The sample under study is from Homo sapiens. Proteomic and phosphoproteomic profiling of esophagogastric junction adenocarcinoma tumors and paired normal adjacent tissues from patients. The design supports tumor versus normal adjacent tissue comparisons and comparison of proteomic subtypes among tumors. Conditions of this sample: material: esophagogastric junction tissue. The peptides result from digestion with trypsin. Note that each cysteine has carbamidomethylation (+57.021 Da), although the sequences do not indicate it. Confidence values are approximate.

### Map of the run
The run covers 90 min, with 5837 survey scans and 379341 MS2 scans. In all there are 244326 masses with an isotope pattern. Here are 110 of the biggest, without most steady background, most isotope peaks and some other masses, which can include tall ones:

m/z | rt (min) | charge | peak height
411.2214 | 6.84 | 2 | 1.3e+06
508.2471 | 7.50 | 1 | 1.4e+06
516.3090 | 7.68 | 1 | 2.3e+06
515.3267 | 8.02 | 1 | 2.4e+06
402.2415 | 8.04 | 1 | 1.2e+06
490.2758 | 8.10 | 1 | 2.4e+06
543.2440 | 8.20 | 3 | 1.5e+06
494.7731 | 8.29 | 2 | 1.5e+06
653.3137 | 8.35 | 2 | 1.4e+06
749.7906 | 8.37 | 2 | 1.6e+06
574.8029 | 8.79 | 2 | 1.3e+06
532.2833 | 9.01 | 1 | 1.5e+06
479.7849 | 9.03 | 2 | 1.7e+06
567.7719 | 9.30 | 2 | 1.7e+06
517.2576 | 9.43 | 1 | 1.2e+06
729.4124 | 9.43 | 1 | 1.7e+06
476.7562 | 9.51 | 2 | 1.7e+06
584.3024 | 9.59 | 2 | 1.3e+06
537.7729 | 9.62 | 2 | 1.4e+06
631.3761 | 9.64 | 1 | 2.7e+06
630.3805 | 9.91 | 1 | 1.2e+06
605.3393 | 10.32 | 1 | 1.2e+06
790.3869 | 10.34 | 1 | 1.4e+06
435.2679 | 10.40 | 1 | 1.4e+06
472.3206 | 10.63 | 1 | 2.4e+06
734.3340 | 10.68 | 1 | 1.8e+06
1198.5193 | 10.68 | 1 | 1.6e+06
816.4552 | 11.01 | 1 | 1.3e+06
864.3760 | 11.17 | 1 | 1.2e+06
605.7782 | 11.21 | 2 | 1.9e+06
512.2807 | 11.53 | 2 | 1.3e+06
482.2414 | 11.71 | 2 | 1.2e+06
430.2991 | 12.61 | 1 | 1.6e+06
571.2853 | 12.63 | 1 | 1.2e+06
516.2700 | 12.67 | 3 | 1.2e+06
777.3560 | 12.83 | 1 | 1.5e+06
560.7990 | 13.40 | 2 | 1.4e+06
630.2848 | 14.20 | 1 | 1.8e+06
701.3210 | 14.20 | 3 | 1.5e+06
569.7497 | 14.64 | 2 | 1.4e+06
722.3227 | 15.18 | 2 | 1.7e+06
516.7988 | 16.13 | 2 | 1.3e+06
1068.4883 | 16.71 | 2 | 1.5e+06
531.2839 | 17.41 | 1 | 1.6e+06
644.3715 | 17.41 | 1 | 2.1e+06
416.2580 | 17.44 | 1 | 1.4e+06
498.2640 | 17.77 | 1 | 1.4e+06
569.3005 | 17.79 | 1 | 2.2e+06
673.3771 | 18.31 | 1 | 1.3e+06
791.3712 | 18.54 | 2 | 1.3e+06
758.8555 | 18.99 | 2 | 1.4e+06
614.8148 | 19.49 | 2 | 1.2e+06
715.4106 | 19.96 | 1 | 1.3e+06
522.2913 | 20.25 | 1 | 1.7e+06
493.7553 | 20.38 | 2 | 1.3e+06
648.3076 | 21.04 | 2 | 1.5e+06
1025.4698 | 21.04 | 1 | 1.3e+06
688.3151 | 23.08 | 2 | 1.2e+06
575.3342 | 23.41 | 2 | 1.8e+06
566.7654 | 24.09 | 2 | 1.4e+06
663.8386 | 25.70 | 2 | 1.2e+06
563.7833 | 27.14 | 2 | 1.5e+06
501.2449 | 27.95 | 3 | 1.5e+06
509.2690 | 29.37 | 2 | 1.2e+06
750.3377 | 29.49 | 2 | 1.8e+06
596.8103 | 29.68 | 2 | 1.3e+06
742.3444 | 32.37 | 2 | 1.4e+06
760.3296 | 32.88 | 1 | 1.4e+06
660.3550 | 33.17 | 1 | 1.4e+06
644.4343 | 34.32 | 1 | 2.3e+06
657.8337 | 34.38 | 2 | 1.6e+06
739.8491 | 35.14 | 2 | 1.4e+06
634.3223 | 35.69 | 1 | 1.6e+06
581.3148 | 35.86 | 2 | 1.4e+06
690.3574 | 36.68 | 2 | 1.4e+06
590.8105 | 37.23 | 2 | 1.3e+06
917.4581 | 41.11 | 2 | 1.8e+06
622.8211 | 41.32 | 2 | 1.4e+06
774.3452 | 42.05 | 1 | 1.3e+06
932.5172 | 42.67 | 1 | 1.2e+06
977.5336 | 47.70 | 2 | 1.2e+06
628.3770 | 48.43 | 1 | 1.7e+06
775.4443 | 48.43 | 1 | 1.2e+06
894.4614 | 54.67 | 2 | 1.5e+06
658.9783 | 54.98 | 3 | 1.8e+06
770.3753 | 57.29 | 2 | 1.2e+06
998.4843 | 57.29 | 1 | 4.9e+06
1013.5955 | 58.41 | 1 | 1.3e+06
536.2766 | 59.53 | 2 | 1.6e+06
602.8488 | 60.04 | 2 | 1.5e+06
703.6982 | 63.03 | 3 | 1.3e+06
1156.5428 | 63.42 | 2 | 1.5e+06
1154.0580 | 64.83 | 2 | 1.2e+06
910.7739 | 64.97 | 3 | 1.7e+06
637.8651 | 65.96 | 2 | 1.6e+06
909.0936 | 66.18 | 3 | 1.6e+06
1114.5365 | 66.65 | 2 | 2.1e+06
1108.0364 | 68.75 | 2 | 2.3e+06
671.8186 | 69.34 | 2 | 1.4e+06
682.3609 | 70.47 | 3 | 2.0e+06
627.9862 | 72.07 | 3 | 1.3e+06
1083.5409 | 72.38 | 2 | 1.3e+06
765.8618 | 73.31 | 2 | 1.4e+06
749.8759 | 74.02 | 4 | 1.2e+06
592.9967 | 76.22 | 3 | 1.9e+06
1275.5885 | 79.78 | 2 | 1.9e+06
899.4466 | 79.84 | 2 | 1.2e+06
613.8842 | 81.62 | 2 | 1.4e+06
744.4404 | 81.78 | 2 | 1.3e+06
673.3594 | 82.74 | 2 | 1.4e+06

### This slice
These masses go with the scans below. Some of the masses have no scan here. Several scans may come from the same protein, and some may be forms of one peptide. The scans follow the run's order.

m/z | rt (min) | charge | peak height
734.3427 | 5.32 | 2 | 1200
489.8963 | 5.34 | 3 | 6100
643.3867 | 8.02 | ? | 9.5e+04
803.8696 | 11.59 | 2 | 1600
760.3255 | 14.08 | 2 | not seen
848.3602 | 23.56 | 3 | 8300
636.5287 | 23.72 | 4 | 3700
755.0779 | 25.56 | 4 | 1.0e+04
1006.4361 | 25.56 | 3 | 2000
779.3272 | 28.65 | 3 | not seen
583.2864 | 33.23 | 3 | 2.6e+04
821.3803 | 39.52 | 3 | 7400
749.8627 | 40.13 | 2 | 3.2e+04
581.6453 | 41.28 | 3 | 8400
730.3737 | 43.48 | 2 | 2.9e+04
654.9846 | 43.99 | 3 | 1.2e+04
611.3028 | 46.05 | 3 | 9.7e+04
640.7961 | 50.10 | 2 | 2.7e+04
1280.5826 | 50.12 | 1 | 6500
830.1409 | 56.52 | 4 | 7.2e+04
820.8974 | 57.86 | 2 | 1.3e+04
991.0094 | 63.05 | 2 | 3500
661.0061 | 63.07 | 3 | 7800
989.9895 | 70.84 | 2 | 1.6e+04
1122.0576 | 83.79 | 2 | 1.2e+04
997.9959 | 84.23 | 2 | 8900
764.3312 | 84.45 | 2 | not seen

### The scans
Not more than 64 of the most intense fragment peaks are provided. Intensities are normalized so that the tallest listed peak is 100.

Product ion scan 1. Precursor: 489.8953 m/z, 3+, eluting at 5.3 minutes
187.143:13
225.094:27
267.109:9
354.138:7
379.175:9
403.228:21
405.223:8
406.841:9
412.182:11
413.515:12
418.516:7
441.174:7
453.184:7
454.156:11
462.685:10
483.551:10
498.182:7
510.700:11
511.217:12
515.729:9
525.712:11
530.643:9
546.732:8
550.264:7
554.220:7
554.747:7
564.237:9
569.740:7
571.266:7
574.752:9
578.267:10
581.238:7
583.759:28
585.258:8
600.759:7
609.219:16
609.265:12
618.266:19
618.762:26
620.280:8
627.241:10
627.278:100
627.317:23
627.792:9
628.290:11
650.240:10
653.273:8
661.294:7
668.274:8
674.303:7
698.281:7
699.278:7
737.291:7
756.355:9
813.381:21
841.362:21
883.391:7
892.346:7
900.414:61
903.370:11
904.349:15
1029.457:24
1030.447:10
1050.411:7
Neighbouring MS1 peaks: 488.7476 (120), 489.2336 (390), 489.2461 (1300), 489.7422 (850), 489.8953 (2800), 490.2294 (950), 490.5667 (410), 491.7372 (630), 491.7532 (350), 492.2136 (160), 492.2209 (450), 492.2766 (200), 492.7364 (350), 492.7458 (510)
Best match: TISHESGEHSAQGK (secure)
Fragment annotation:
403.228,y4+
627.317,y6+ +HS
756.355,y7+ +E
813.381,y8+ +G
900.414,y9+ +S
1029.457,y10+ +E
583.759,y11++ +H
627.278,y12++ +S
841.362,b8+
661.294,b13++
883.391,y9-NH3+
574.752,y11-H2O++
618.266,y12-H2O++
618.762,y12-NH3++
550.264,b5-H2O+
412.182,b8-H2O++
187.143,a2+
267.109,internal HE
354.138,internal SHE

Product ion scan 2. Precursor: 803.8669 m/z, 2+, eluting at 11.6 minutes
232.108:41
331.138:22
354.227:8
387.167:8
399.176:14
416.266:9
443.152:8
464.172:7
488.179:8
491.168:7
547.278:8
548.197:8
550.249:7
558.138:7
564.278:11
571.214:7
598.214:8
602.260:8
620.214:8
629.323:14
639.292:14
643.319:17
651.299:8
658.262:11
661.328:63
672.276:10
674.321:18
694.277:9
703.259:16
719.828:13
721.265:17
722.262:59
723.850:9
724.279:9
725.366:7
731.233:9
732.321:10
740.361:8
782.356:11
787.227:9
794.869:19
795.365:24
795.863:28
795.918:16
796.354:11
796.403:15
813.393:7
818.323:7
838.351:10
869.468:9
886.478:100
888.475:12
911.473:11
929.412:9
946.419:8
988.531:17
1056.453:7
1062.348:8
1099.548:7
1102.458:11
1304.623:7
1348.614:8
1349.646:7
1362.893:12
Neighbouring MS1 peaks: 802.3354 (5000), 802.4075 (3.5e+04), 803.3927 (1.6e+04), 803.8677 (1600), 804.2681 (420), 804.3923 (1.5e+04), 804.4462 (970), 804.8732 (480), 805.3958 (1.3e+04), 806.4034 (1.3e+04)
Best match: CVACETPKPGTCVK (secure)
Fragment annotation:
564.278,y5+
661.328,y6+ +P
886.478,y8+ +PK
674.321,y12++
723.850,y13++ +V
331.138,b3+ +CVA
491.168,b4+ +C
620.214,b5+ +E
721.265,b6+ +T
818.323,b7+ +P
946.419,b8+ +K
643.319,y6-H2O+
869.468,y8-NH3+
1099.548,y10-NH3+
703.259,b6-H2O+
672.276,b12-H2O++
232.108,a2+
794.869,p-H2O++
795.365,p-NH3++
488.179,internal CETP
795.863,p-NH3++ M+1

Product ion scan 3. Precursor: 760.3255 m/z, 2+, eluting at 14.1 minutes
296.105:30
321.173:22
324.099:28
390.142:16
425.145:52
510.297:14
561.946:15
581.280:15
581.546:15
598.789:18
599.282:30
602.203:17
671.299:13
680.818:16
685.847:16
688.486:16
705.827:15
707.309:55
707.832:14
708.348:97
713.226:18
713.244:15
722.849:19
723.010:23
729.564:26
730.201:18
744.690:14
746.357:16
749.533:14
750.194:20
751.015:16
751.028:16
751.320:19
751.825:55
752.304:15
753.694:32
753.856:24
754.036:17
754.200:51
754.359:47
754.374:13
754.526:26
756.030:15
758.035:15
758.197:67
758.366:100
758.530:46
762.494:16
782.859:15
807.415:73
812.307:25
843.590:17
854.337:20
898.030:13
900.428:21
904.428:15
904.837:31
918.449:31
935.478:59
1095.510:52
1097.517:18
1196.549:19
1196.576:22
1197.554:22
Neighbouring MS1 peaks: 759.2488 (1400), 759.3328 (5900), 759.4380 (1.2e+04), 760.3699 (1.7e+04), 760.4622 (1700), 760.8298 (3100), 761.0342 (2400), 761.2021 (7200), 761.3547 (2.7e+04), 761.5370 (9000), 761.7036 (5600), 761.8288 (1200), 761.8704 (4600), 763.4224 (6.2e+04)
Best match: CYTCQVSNSVSSK (secure)
Fragment annotation:
321.173,y3+ +SSK
708.348,y7+
807.415,y8+ +V
935.478,y9+ +Q
1095.510,y10+ +C
1196.549,y11+ +T
598.789,y11++
324.099,b2+ +CY
425.145,b3+ +T
713.244,b5+ +CQ
812.307,b6+ +V
918.449,y9-NH3+
671.299,y12-H2O++
296.105,a2+
751.320,p-H2O++
751.825,p-NH3++
390.142,internal TCQ
1197.554,y11+ M+1

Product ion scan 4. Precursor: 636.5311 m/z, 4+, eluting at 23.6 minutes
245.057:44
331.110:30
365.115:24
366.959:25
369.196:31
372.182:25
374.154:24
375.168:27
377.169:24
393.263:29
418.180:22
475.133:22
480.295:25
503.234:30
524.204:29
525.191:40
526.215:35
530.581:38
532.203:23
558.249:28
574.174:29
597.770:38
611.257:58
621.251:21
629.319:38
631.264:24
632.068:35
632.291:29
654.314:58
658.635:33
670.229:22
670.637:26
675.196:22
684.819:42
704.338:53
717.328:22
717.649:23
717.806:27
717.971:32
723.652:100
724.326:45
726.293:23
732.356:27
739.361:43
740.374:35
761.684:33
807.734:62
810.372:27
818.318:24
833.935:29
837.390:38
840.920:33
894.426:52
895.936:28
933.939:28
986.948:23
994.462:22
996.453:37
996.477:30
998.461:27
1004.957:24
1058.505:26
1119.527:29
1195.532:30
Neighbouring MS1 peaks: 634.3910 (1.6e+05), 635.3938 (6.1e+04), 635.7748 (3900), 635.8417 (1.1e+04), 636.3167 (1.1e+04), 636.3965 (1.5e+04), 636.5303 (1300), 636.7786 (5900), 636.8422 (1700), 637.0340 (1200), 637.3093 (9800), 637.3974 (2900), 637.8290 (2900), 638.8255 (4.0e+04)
Best match: TCICGSGENSAVLHYGHAGAPNDR (probable)
Fragment annotation:
837.390,y8+
597.770,y11++ +HYG
654.314,y12++ +L
739.361,y14++ +AV
1004.957,y20++
723.652,y21+++ +C
375.168,b3+ +TCI
996.453,y20-NH3++

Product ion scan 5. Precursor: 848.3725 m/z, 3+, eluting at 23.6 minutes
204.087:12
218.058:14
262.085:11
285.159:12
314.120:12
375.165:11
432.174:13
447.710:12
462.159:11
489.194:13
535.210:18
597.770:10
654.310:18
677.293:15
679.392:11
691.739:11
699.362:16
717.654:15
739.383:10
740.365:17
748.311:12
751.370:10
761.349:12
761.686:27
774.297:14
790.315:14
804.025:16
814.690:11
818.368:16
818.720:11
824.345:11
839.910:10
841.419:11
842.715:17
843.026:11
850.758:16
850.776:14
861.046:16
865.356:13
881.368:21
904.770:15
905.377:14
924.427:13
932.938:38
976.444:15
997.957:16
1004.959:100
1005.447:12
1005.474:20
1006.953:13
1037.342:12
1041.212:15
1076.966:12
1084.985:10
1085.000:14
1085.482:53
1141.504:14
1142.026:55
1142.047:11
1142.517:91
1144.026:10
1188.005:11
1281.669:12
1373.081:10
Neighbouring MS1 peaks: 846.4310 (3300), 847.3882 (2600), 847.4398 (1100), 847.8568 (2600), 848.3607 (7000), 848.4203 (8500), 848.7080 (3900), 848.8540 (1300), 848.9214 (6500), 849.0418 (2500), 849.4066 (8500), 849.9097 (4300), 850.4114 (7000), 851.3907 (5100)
The same neutral mass as scan 4, in a different charge state and at about the same time. Recurring here: scan 4's b3+, y11++, y12++ and y20++.
Best match: TCICGSGENSAVLHYGHAGAPNDR (probable)
Fragment annotation:
447.710,y9++
597.770,y11++ +HY
654.310,y12++ +L
739.383,y14++ +AV
839.910,y16++ +NS
932.938,y18++ +GE
976.444,y19++ +S
1004.959,y20++ +G
1084.985,y21++ +C
1141.504,y22++ +I
761.349,y22+++
814.690,y23+++ +C
262.085,b2+ +TC
375.165,b3+ +I
535.210,b4+ +C
924.427,y18-NH3++
842.715,p-NH3+++
761.686,y22+++ M+1

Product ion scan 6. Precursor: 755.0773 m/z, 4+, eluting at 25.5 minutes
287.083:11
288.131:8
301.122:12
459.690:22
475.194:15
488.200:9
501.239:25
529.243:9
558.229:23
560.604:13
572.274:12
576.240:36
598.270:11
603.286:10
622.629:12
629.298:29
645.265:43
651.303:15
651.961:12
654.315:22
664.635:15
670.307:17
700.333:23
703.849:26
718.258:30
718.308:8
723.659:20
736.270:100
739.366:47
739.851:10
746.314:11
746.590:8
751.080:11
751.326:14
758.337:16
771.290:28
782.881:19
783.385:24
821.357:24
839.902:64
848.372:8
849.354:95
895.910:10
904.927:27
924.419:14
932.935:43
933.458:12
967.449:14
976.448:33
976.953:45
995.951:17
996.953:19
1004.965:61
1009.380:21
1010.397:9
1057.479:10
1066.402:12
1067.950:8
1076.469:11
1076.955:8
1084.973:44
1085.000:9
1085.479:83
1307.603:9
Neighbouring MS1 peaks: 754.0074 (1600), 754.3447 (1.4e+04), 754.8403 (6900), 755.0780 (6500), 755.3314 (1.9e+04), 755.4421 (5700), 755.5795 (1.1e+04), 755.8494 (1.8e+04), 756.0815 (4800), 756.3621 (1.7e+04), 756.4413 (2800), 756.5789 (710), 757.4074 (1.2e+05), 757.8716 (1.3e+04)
Against scan 5, this peptide measures about 474.18 Da heavier. Shared peaks include scan 5's y12++, y14++, y16++, y18++, y19++, y20++ and y21++. Moved by the same mass: that scan's b2+ to 736.270 (b6+ here), b3+ to 849.354 (b7+ here), b4+ to 1009.380 (b8+ here).
Best match: HSSYTCICGSGENSAVLHYGHAGAPNDR (secure)
Fragment annotation:
501.239,y4+
572.274,y5+ +A
629.298,y6+ +G
700.333,y7+ +A
1057.479,y10+ +YGH
529.243,y10++
1307.603,y12+ +LH
654.315,y12++
703.849,y13++ +V
739.366,y14++ +A
782.881,y15++ +S
839.902,y16++ +N
603.286,y17+++ +E
932.935,y18++ +G
976.448,y19++ +S
651.303,y19+++
1004.965,y20++ +G
670.307,y20+++
1084.973,y21++ +C
723.659,y21+++
848.372,y24+++ +TCI
475.194,b4+
576.240,b5+ +T
736.270,b6+ +C
849.354,b7+ +I
1009.380,b8+ +C
1066.402,b9+ +G
895.910,y17-NH3++
924.419,y18-NH3++
967.449,y19-H2O++
995.951,y20-H2O++
1076.469,y21-NH3++
558.229,b5-H2O+
718.258,b6-H2O+
821.357,a7+
783.385,y15++ M+1
976.953,y19++ M+1
1085.479,y21++ M+1

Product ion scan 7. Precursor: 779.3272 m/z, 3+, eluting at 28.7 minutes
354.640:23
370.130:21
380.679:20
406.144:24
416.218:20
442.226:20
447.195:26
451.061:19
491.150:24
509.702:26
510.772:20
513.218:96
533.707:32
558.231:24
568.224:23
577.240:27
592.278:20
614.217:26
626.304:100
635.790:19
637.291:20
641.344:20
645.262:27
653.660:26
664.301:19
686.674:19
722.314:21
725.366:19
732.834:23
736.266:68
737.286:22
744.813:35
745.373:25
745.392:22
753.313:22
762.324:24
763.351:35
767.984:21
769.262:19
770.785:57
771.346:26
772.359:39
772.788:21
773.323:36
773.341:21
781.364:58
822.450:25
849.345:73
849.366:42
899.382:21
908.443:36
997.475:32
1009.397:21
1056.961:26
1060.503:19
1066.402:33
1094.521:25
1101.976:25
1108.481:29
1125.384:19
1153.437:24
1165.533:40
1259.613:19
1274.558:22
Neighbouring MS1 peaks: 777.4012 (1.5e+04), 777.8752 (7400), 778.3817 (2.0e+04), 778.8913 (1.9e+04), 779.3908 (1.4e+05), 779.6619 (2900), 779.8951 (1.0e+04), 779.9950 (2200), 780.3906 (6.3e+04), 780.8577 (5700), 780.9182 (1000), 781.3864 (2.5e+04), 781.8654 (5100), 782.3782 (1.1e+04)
Relative to scan 6, the neutral mass is about 681.32 Da lighter. Shared peaks include that scan's b6+, b7+, b8+ and b9+. Moved by the same mass, divided by the ion's charge: scan 6's y15++ to 442.226 (y8++ here), y18++ to 592.278 (y11++ here), y19++ to 635.790 (y12++ here), y20++ to 664.301 (y13++ here).
Best match: HSSYTCICGSGENSAVLHYGH (secure)
Fragment annotation:
513.218,y4+
626.304,y5+ +L
725.366,y6+ +V
442.226,y8++ +SA
997.475,y9+ +N
592.278,y11++ +GE
635.790,y12++ +S
664.301,y13++ +G
736.266,b6+
849.366,b7+ +I
1009.397,b8+ +C
1066.402,b9+ +G
533.707,b9++
1153.437,b10+ +S
770.785,b14++
1165.533,y11-H2O+
558.231,b5-H2O+
568.224,b10-H2O++
773.323,p-H2O+++

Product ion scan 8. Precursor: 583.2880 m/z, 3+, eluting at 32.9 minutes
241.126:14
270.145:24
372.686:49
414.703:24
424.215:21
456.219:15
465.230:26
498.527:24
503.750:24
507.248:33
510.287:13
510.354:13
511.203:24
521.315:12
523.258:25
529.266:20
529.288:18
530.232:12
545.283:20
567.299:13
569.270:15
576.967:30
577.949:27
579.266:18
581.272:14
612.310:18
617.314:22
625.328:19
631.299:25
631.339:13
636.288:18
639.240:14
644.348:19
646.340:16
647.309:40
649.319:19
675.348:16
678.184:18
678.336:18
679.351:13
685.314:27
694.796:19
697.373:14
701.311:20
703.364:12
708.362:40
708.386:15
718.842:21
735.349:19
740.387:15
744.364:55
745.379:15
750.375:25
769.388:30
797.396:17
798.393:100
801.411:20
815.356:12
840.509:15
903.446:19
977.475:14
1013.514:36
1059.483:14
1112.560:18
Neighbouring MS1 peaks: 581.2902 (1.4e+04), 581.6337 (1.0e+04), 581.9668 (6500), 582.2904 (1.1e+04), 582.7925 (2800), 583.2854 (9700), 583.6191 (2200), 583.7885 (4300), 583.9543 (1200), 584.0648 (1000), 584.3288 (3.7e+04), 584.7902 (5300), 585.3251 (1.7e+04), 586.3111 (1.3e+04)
Best match: GPGMGVHVPATPQGSPMK (probable)
Fragment annotation:
647.309,y6+
744.364,y7+ +P
372.686,y7++
1013.514,y10+ +PAT
507.248,y10++
1112.560,y11+ +V
625.328,y12++ +H
703.364,y14++ +GV
797.396,y16++ +GM
636.288,b7+
735.349,b8+ +V
903.446,b10+ +PA
414.703,y8-NH3++
678.336,b15-H2O++
270.145,internal PAT
579.266,internal PGMGVH

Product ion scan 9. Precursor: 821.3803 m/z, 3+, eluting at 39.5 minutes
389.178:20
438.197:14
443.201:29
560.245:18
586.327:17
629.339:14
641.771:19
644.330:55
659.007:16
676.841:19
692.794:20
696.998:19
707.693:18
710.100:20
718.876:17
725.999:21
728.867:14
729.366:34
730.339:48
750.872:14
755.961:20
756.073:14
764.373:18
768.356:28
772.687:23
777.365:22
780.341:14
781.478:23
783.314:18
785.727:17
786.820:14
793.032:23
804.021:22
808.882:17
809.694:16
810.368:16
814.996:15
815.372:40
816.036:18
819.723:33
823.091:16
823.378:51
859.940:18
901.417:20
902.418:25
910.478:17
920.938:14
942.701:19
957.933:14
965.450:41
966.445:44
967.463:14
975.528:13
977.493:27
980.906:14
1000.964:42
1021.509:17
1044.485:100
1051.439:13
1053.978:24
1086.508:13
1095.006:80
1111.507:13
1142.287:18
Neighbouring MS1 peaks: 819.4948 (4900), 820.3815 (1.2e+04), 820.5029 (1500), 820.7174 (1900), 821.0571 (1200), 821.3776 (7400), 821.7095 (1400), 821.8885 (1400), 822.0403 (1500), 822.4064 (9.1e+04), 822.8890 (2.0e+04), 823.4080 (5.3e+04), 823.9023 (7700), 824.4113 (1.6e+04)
Best match: SWTSAQNACSEHGATLAVIDSEK (probable)
Fragment annotation:
975.528,y9+
728.867,y14++
808.882,y15++ +C
901.417,y17++ +NA
965.450,y18++ +Q
1000.964,y19++ +A
1044.485,y20++ +S
1095.006,y21++ +T
730.339,y21+++
676.841,y13-NH3++
1086.508,y21-NH3++
815.372,p-H2O+++

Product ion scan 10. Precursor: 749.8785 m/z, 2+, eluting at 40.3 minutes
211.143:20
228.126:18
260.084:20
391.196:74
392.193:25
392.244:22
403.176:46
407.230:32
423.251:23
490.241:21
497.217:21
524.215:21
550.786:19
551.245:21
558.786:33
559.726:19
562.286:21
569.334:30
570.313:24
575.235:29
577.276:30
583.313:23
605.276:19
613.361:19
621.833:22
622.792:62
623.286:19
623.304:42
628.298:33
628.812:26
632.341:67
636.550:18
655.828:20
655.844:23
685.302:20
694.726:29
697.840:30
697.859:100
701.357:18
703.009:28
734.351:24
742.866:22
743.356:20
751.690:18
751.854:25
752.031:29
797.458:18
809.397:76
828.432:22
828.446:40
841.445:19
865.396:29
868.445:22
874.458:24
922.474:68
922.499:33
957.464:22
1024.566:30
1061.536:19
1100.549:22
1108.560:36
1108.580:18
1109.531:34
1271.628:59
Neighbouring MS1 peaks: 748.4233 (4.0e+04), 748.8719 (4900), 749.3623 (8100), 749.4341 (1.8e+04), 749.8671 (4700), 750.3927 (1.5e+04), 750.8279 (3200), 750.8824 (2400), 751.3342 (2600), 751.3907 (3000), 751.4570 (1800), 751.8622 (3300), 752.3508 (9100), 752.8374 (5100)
Best match: NLYWICNKPYK (secure)
Fragment annotation:
407.230,y3+ +PYK
809.397,y6+ +CNK
922.474,y7+ +I
1108.560,y8+ +W
1271.628,y9+ +Y
391.196,b3+ +NLY
577.276,b4+ +W
632.341,y5-NH3+
403.176,internal CNK

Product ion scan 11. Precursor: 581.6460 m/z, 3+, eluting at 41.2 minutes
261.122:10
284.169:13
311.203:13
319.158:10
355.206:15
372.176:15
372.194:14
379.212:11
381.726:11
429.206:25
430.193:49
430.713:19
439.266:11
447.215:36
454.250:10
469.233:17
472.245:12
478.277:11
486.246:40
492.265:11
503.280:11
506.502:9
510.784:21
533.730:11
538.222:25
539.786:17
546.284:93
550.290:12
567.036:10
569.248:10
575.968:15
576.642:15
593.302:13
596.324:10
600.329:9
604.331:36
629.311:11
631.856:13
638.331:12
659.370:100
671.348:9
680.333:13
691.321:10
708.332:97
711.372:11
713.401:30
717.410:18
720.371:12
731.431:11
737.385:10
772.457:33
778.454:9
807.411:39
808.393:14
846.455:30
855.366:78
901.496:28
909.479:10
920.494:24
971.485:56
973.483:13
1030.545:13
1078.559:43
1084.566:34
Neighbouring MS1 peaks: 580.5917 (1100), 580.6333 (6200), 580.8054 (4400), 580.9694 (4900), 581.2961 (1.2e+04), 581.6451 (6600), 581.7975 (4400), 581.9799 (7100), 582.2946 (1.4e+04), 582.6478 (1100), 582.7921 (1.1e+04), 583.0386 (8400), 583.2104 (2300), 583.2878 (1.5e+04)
Best match: not identified

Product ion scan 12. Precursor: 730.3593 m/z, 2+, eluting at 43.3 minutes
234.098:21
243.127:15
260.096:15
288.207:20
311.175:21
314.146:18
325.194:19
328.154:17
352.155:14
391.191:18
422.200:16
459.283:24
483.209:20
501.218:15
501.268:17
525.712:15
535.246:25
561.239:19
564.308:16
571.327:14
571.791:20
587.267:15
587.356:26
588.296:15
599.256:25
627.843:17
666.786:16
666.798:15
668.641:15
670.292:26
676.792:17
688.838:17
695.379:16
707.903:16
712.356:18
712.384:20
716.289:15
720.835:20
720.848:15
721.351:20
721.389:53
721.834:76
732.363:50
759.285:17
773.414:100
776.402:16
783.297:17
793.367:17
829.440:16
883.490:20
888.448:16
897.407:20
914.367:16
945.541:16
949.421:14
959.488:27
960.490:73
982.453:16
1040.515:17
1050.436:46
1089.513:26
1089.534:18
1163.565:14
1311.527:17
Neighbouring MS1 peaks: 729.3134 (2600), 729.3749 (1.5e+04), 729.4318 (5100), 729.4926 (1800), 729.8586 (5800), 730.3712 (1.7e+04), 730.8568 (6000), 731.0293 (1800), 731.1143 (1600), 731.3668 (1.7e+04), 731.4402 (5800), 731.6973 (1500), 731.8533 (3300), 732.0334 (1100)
Best match: ELEEWDAQLAQK (probable)
Fragment annotation:
459.283,y4+
587.356,y5+ +Q
773.414,y7+ +DA
959.488,y8+ +W
501.218,b4+
483.209,b4-H2O+
721.351,p-H2O++
721.834,p-NH3++

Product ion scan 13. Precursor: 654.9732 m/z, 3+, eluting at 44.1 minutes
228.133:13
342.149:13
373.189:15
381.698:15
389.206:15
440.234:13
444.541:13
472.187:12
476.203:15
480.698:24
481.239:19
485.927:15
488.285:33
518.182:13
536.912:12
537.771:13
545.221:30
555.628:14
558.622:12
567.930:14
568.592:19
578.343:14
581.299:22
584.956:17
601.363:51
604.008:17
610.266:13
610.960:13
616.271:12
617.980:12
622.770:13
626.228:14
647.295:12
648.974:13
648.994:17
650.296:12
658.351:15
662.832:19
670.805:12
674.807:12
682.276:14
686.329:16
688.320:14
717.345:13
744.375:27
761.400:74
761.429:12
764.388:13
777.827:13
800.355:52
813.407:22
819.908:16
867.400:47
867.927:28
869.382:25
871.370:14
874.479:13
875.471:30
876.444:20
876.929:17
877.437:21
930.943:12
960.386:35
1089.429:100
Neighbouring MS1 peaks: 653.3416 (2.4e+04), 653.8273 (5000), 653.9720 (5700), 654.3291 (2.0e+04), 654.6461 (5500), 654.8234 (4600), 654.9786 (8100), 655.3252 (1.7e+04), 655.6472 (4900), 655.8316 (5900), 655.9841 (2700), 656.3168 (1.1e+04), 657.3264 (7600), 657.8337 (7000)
Best match: KPEGSWDCELCLVQNK (probable)
Fragment annotation:
488.285,y4+
601.363,y5+ +L
761.400,y6+ +C
874.479,y7+ +L
536.912,y13+++
869.382,y14++ +E
800.355,b7+
960.386,b8+ +C
480.698,b8++
1089.429,b9+ +E
545.221,b9++
744.375,y6-NH3+
481.239,b5-H2O+
472.187,b8-NH3++
648.974,p-H2O+++
373.189,internal CLV

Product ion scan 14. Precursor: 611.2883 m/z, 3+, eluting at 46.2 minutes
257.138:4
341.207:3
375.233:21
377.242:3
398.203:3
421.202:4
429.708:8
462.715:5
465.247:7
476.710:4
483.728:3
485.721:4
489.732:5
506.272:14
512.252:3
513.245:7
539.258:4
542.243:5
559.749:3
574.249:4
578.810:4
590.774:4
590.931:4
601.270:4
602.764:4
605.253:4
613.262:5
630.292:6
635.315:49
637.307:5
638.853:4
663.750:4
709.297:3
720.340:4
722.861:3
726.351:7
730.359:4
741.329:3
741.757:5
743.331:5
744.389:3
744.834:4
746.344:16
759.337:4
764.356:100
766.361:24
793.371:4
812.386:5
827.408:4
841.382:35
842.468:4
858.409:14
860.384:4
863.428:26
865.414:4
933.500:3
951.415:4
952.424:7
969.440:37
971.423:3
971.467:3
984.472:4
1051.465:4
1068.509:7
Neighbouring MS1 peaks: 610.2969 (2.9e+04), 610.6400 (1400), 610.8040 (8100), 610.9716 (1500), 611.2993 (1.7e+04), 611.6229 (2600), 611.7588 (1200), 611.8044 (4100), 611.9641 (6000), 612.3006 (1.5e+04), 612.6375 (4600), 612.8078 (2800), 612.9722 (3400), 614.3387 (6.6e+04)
Best match: VEVHFNDQVEEMSIR (secure)
Fragment annotation:
375.233,y3+ +SIR
506.272,y4+ +M
635.315,y5+ +E
764.356,y6+ +E
863.428,y7+ +V
465.247,b4+
726.351,b6+ +FN
841.382,b7+ +D
421.202,b7++
969.440,b8+ +Q
1068.509,b9+ +V
746.344,y6-H2O+
793.371,y13-H2O++
951.415,b8-H2O+
952.424,b8-NH3+
476.710,b8-NH3++
1051.465,b9-NH3+
590.774,b10-NH3++
513.245,internal EVHF

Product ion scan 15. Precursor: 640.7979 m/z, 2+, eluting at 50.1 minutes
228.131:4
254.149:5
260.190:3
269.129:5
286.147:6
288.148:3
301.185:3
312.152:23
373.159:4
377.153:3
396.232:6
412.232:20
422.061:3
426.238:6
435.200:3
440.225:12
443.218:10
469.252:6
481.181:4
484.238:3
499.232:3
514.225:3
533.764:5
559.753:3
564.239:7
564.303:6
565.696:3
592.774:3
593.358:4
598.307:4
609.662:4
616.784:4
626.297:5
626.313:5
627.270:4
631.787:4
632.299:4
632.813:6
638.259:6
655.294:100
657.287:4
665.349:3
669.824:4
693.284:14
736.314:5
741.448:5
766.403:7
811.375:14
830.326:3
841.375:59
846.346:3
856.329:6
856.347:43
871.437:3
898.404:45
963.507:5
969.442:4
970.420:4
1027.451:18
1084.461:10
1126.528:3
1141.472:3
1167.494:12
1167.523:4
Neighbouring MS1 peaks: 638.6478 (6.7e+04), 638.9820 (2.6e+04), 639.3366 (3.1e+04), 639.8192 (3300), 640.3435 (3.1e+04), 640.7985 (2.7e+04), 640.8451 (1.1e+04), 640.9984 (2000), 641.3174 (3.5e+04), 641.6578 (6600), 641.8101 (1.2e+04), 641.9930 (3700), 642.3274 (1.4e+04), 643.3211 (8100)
Best match: PGVWWPDMHR (secure)
Fragment annotation:
443.218,y3+ +MHR
655.294,y5+ +PD
841.375,y6+ +W
1027.451,y7+ +W
514.225,y7++
1126.528,y8+ +V
254.149,b3+ +PGV
440.225,b4+ +W
626.313,b5+ +W
969.442,b8+ +PDM
412.232,a4+
598.307,a5+
631.787,p-H2O++
632.299,p-NH3++
481.181,internal PDMH

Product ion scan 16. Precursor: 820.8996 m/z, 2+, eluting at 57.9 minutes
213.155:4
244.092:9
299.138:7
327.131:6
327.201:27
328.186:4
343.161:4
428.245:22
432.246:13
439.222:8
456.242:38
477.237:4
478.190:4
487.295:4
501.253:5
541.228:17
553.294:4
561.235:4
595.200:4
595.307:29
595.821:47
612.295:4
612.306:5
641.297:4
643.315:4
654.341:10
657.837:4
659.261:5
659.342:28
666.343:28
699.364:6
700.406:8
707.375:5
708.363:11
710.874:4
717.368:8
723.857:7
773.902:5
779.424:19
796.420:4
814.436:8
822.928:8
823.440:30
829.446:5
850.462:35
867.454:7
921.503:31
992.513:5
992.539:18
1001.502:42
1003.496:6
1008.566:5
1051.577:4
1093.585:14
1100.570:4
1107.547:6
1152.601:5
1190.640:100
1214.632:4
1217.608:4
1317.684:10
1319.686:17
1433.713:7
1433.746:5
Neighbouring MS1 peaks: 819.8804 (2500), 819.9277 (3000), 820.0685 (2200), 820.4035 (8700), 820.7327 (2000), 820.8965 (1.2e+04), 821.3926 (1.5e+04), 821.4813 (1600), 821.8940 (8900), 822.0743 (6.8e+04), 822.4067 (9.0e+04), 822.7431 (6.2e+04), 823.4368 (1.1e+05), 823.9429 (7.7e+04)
Best match: YYVDVPQEEVPFR (probable)
Fragment annotation:
1001.502,y8+
501.253,y8++
1100.570,y9+ +V
657.837,y11++ +VD
327.131,b2+ +YY
541.228,b4+ +VD
299.138,a2+

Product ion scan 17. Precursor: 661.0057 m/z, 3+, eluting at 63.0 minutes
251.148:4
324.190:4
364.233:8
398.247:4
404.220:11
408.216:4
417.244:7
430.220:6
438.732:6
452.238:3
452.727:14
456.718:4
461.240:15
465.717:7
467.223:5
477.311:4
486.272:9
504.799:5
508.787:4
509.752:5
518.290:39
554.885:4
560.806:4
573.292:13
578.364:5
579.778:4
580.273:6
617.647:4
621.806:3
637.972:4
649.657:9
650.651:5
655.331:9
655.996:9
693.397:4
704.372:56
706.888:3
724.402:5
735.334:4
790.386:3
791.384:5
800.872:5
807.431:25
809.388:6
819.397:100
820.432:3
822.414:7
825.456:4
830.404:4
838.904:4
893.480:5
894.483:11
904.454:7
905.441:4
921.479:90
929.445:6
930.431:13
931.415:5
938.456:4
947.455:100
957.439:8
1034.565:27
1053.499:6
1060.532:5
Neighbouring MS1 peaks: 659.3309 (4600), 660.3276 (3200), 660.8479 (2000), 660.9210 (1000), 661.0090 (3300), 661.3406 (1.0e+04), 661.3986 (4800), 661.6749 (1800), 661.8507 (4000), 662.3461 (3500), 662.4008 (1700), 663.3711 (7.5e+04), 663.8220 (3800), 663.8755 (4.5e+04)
Best match: LLHITDNNLQDWTEIR (secure)
Fragment annotation:
417.244,y3+ +EIR
518.290,y4+ +T
704.372,y5+ +W
819.397,y6+ +D
947.455,y7+ +Q
1060.532,y8+ +L
809.388,y13++
364.233,b3+ +LLH
477.311,b4+ +I
578.364,b5+ +T
693.397,b6+ +D
807.431,b7+ +N
404.220,b7++
921.479,b8+ +N
461.240,b8++
1034.565,b9+ +L
929.445,y7-H2O+
930.431,y7-NH3+
465.717,y7-NH3++
800.872,y13-NH3++
904.454,b8-NH3+
452.238,b8-H2O++
452.727,b8-NH3++
508.787,b9-H2O++
573.292,b10-NH3++
838.904,b14-NH3++
893.480,a8+
655.331,p-NH3+++
251.148,internal LH
467.223,internal HITD

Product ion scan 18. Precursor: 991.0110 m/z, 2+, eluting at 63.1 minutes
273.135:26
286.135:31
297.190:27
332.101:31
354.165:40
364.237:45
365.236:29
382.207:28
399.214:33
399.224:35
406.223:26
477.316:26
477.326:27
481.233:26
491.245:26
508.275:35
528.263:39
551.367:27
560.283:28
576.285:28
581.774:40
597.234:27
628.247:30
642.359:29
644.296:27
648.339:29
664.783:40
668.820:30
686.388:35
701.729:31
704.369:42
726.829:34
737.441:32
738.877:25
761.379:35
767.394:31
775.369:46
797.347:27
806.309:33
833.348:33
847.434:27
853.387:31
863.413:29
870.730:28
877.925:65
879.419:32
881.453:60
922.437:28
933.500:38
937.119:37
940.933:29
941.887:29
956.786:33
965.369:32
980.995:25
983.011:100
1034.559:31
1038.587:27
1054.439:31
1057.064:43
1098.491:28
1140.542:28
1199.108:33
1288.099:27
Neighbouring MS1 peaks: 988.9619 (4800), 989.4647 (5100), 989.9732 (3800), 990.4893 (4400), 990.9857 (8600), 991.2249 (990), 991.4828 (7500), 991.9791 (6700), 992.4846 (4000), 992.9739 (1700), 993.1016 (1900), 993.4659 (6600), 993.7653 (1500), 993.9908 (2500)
Same neutral mass as scan 17, at another charge and at about the same time. The peaks in common include that scan's b3+, b4+, b9+ and y5+.
Best match: LLHITDNNLQDWTEIR (probable)
Fragment annotation:
704.369,y5+
877.925,y14++
364.237,b3+ +LLH
477.316,b4+ +I
1034.559,b9+

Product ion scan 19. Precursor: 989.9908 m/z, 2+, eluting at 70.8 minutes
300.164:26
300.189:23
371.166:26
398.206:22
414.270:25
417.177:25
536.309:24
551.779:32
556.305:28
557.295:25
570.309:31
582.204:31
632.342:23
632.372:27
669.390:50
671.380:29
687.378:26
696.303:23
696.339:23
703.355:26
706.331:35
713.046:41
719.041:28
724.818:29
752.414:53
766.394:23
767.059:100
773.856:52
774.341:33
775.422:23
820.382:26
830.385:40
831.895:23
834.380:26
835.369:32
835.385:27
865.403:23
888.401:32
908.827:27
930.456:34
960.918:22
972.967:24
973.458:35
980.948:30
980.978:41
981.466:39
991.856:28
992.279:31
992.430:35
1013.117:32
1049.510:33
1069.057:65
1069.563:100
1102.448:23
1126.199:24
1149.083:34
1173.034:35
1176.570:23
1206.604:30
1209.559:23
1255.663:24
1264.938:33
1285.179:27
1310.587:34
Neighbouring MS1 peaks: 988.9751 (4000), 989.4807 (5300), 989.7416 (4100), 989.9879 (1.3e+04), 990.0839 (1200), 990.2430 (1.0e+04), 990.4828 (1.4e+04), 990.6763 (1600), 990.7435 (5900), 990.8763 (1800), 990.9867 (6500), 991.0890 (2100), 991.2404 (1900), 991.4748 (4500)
Best match: LDIVDLTCLTEQNSTEK (probable)
Fragment annotation:
706.331,y6+
835.385,y7+ +E
1049.510,y9+ +LT
1209.559,y10+ +C
1310.587,y11+ +T
556.305,b5+
669.390,b6+ +L
930.456,b8+ +TC
752.414,b7-H2O+
980.978,p-H2O++
981.466,p-NH3++

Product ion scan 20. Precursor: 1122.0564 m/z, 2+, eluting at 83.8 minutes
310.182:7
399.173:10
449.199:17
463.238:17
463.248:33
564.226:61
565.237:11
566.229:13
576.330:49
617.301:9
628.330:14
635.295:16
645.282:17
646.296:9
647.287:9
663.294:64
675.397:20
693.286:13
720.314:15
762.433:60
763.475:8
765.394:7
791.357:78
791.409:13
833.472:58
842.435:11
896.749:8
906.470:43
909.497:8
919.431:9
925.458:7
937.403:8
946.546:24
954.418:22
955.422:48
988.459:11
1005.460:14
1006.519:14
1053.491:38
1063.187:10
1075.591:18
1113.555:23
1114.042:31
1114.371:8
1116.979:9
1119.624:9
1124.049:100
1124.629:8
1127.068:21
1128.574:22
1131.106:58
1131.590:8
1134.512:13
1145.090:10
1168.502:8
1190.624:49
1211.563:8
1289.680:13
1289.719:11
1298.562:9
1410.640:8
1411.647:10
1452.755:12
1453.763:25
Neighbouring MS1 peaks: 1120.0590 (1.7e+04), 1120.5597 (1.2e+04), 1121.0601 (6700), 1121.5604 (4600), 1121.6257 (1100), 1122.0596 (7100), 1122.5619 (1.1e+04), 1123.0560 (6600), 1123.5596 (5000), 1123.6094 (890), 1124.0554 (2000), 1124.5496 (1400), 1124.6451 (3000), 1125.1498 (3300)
Best match: YAVDDVQYVDEIASVLTSQK (secure)
Fragment annotation:
463.248,y4+
576.330,y5+ +L
675.397,y6+ +V
762.433,y7+ +S
833.472,y8+ +A
946.546,y9+ +I
1075.591,y10+ +E
1190.624,y11+ +D
1289.680,y12+ +V
1452.755,y13+ +Y
449.199,b4+
564.226,b5+ +D
663.294,b6+ +V
791.357,b7+ +Q
954.418,b8+ +Y
1053.491,b9+ +V
1168.502,b10+ +D
1410.640,b12+ +EI
645.282,b6-H2O+
937.403,b8-NH3+
635.295,a6+
1113.555,p-NH3++
1411.647,b12+ M+1

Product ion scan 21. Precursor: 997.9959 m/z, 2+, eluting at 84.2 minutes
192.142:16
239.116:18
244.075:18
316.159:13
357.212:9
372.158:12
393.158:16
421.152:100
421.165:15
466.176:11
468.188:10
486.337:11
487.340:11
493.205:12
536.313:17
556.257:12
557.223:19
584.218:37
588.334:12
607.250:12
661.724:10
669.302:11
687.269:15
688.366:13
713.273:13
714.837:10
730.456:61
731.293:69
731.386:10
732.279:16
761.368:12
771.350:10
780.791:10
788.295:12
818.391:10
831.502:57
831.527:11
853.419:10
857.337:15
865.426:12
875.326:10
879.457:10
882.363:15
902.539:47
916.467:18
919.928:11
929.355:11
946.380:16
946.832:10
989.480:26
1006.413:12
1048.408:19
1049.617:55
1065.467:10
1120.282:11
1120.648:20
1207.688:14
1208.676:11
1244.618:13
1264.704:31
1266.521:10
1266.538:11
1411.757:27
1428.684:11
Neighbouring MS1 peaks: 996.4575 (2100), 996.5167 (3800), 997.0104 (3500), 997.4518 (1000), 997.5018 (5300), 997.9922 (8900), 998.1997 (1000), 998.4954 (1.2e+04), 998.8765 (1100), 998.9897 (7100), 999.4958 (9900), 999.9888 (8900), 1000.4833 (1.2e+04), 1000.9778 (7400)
Best match: M[+15.9949]CLYFGSAFATPFLVVR (secure)
Fragment annotation:
486.337,y4+
730.456,y6+ +PF
831.502,y7+ +T
902.539,y8+ +A
1049.617,y9+ +F
1120.648,y10+ +A
1207.688,y11+ +S
1264.704,y12+ +G
1411.757,y13+ +F
421.152,b3+ +M[+15.9949]CL
584.218,b4+ +Y
731.293,b5+ +F
788.295,b6+ +G
875.326,b7+ +S
946.380,b8+ +A
244.075,b2-CH4SO+
713.273,b5-H2O+
857.337,b7-H2O+
393.158,a3+
989.480,p-NH3++

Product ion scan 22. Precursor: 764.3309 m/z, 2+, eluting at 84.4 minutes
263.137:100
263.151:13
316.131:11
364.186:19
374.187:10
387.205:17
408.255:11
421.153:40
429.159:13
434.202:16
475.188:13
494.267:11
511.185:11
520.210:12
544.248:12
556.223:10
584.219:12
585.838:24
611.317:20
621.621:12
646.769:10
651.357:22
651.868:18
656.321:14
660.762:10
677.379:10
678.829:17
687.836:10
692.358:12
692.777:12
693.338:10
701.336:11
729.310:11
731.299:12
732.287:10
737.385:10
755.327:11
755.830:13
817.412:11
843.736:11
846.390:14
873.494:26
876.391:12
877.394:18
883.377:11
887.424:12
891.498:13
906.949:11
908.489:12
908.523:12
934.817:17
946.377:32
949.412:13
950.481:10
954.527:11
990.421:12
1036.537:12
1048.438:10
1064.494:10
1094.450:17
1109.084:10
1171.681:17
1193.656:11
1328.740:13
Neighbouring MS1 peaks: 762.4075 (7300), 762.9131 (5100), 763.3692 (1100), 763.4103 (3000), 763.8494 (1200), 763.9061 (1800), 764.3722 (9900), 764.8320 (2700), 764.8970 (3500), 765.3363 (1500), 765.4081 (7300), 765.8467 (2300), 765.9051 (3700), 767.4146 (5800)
Against scan 21, this peptide measures about 467.33 Da lighter. Recurring here: that scan's b3+, b4+, b5+ and b8+.
Best match: M[+15.9949]CLYFGSAFATPF (secure)
Fragment annotation:
263.137,y2+ +PF
364.186,y3+ +T
421.153,b3+ +M[+15.9949]CL
584.219,b4+ +Y
731.299,b5+ +F
946.377,b8+ +GSA
556.223,a4+
755.327,p-H2O++
755.830,p-NH3++

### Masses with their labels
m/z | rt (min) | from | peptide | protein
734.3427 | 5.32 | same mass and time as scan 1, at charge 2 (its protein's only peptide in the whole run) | TISHESGEHSAQGK | EMCN (rests on one peptide)
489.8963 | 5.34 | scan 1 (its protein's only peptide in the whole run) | TISHESGEHSAQGK | EMCN (rests on one peptide)
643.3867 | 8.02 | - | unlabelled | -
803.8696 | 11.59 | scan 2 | CVACETPKPGTCVK | NUP153
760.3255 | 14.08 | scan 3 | CYTCQVSNSVSSK | CD48
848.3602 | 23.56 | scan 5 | TCICGSGENSAVLHYGHAGAPNDR | PEPD
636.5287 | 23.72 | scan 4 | TCICGSGENSAVLHYGHAGAPNDR | PEPD
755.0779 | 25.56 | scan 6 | HSSYTCICGSGENSAVLHYGHAGAPNDR | PEPD
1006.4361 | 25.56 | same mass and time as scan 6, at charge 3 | HSSYTCICGSGENSAVLHYGHAGAPNDR | PEPD
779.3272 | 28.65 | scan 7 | HSSYTCICGSGENSAVLHYGH | PEPD
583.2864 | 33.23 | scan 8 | GPGMGVHVPATPQGSPMK | TBCEL
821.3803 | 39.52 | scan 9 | SWTSAQNACSEHGATLAVIDSEK | CD69
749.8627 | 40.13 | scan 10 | NLYWICNKPYK | CD69
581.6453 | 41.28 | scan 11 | unlabelled | -
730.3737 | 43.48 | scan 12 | ELEEWDAQLAQK | USP25
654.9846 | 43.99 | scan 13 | KPEGSWDCELCLVQNK | NUP153
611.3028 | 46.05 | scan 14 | VEVHFNDQVEEMSIR | TBCEL
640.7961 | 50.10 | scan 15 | PGVWWPDMHR | PEPD
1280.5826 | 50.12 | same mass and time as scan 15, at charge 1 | PGVWWPDMHR | PEPD
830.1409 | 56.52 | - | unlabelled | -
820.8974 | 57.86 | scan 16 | YYVDVPQEEVPFR | TBCEL
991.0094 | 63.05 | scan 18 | LLHITDNNLQDWTEIR | TBCEL
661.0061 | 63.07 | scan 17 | LLHITDNNLQDWTEIR | TBCEL
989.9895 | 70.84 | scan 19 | LDIVDLTCLTEQNSTEK | STAP1
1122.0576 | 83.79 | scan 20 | YAVDDVQYVDEIASVLTSQK | PEPD
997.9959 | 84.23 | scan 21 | M[+15.9949]CLYFGSAFATPFLVVR | COX7C
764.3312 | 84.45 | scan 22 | M[+15.9949]CLYFGSAFATPF | COX7C

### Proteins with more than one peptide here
- Scans 2 and 13: 2 peptides of Nuclear pore complex protein Nup153 (NUP153, P49790). These scans cover residues 742-755 and 850-865 of its 1475 residues.
- Scans 4, 5, 6, 7, 15 and 20: 5 peptides of Xaa-Pro dipeptidase (PEPD, P12955). These scans cover residues 121-140, 238-265 and 322-331 of its 493 residues.
- Scans 8, 14, 16, 17 and 18: 4 peptides of Tubulin-specific chaperone cofactor E-like protein (TBCEL, Q5QJ74). These scans cover residues 27-44, 178-193, 307-319 and 346-360 of its 424 residues.
- Scans 9 and 10: 2 peptides of Early activation antigen CD69 (CD69, Q07108). These scans cover residues 105-127 and 189-199 of its 199 residues.
- Scans 21 and 22: 2 peptides of Cytochrome c oxidase subunit 7C, mitochondrial (COX7C, P15954). These scans cover residues 41-57 of its 63 residues.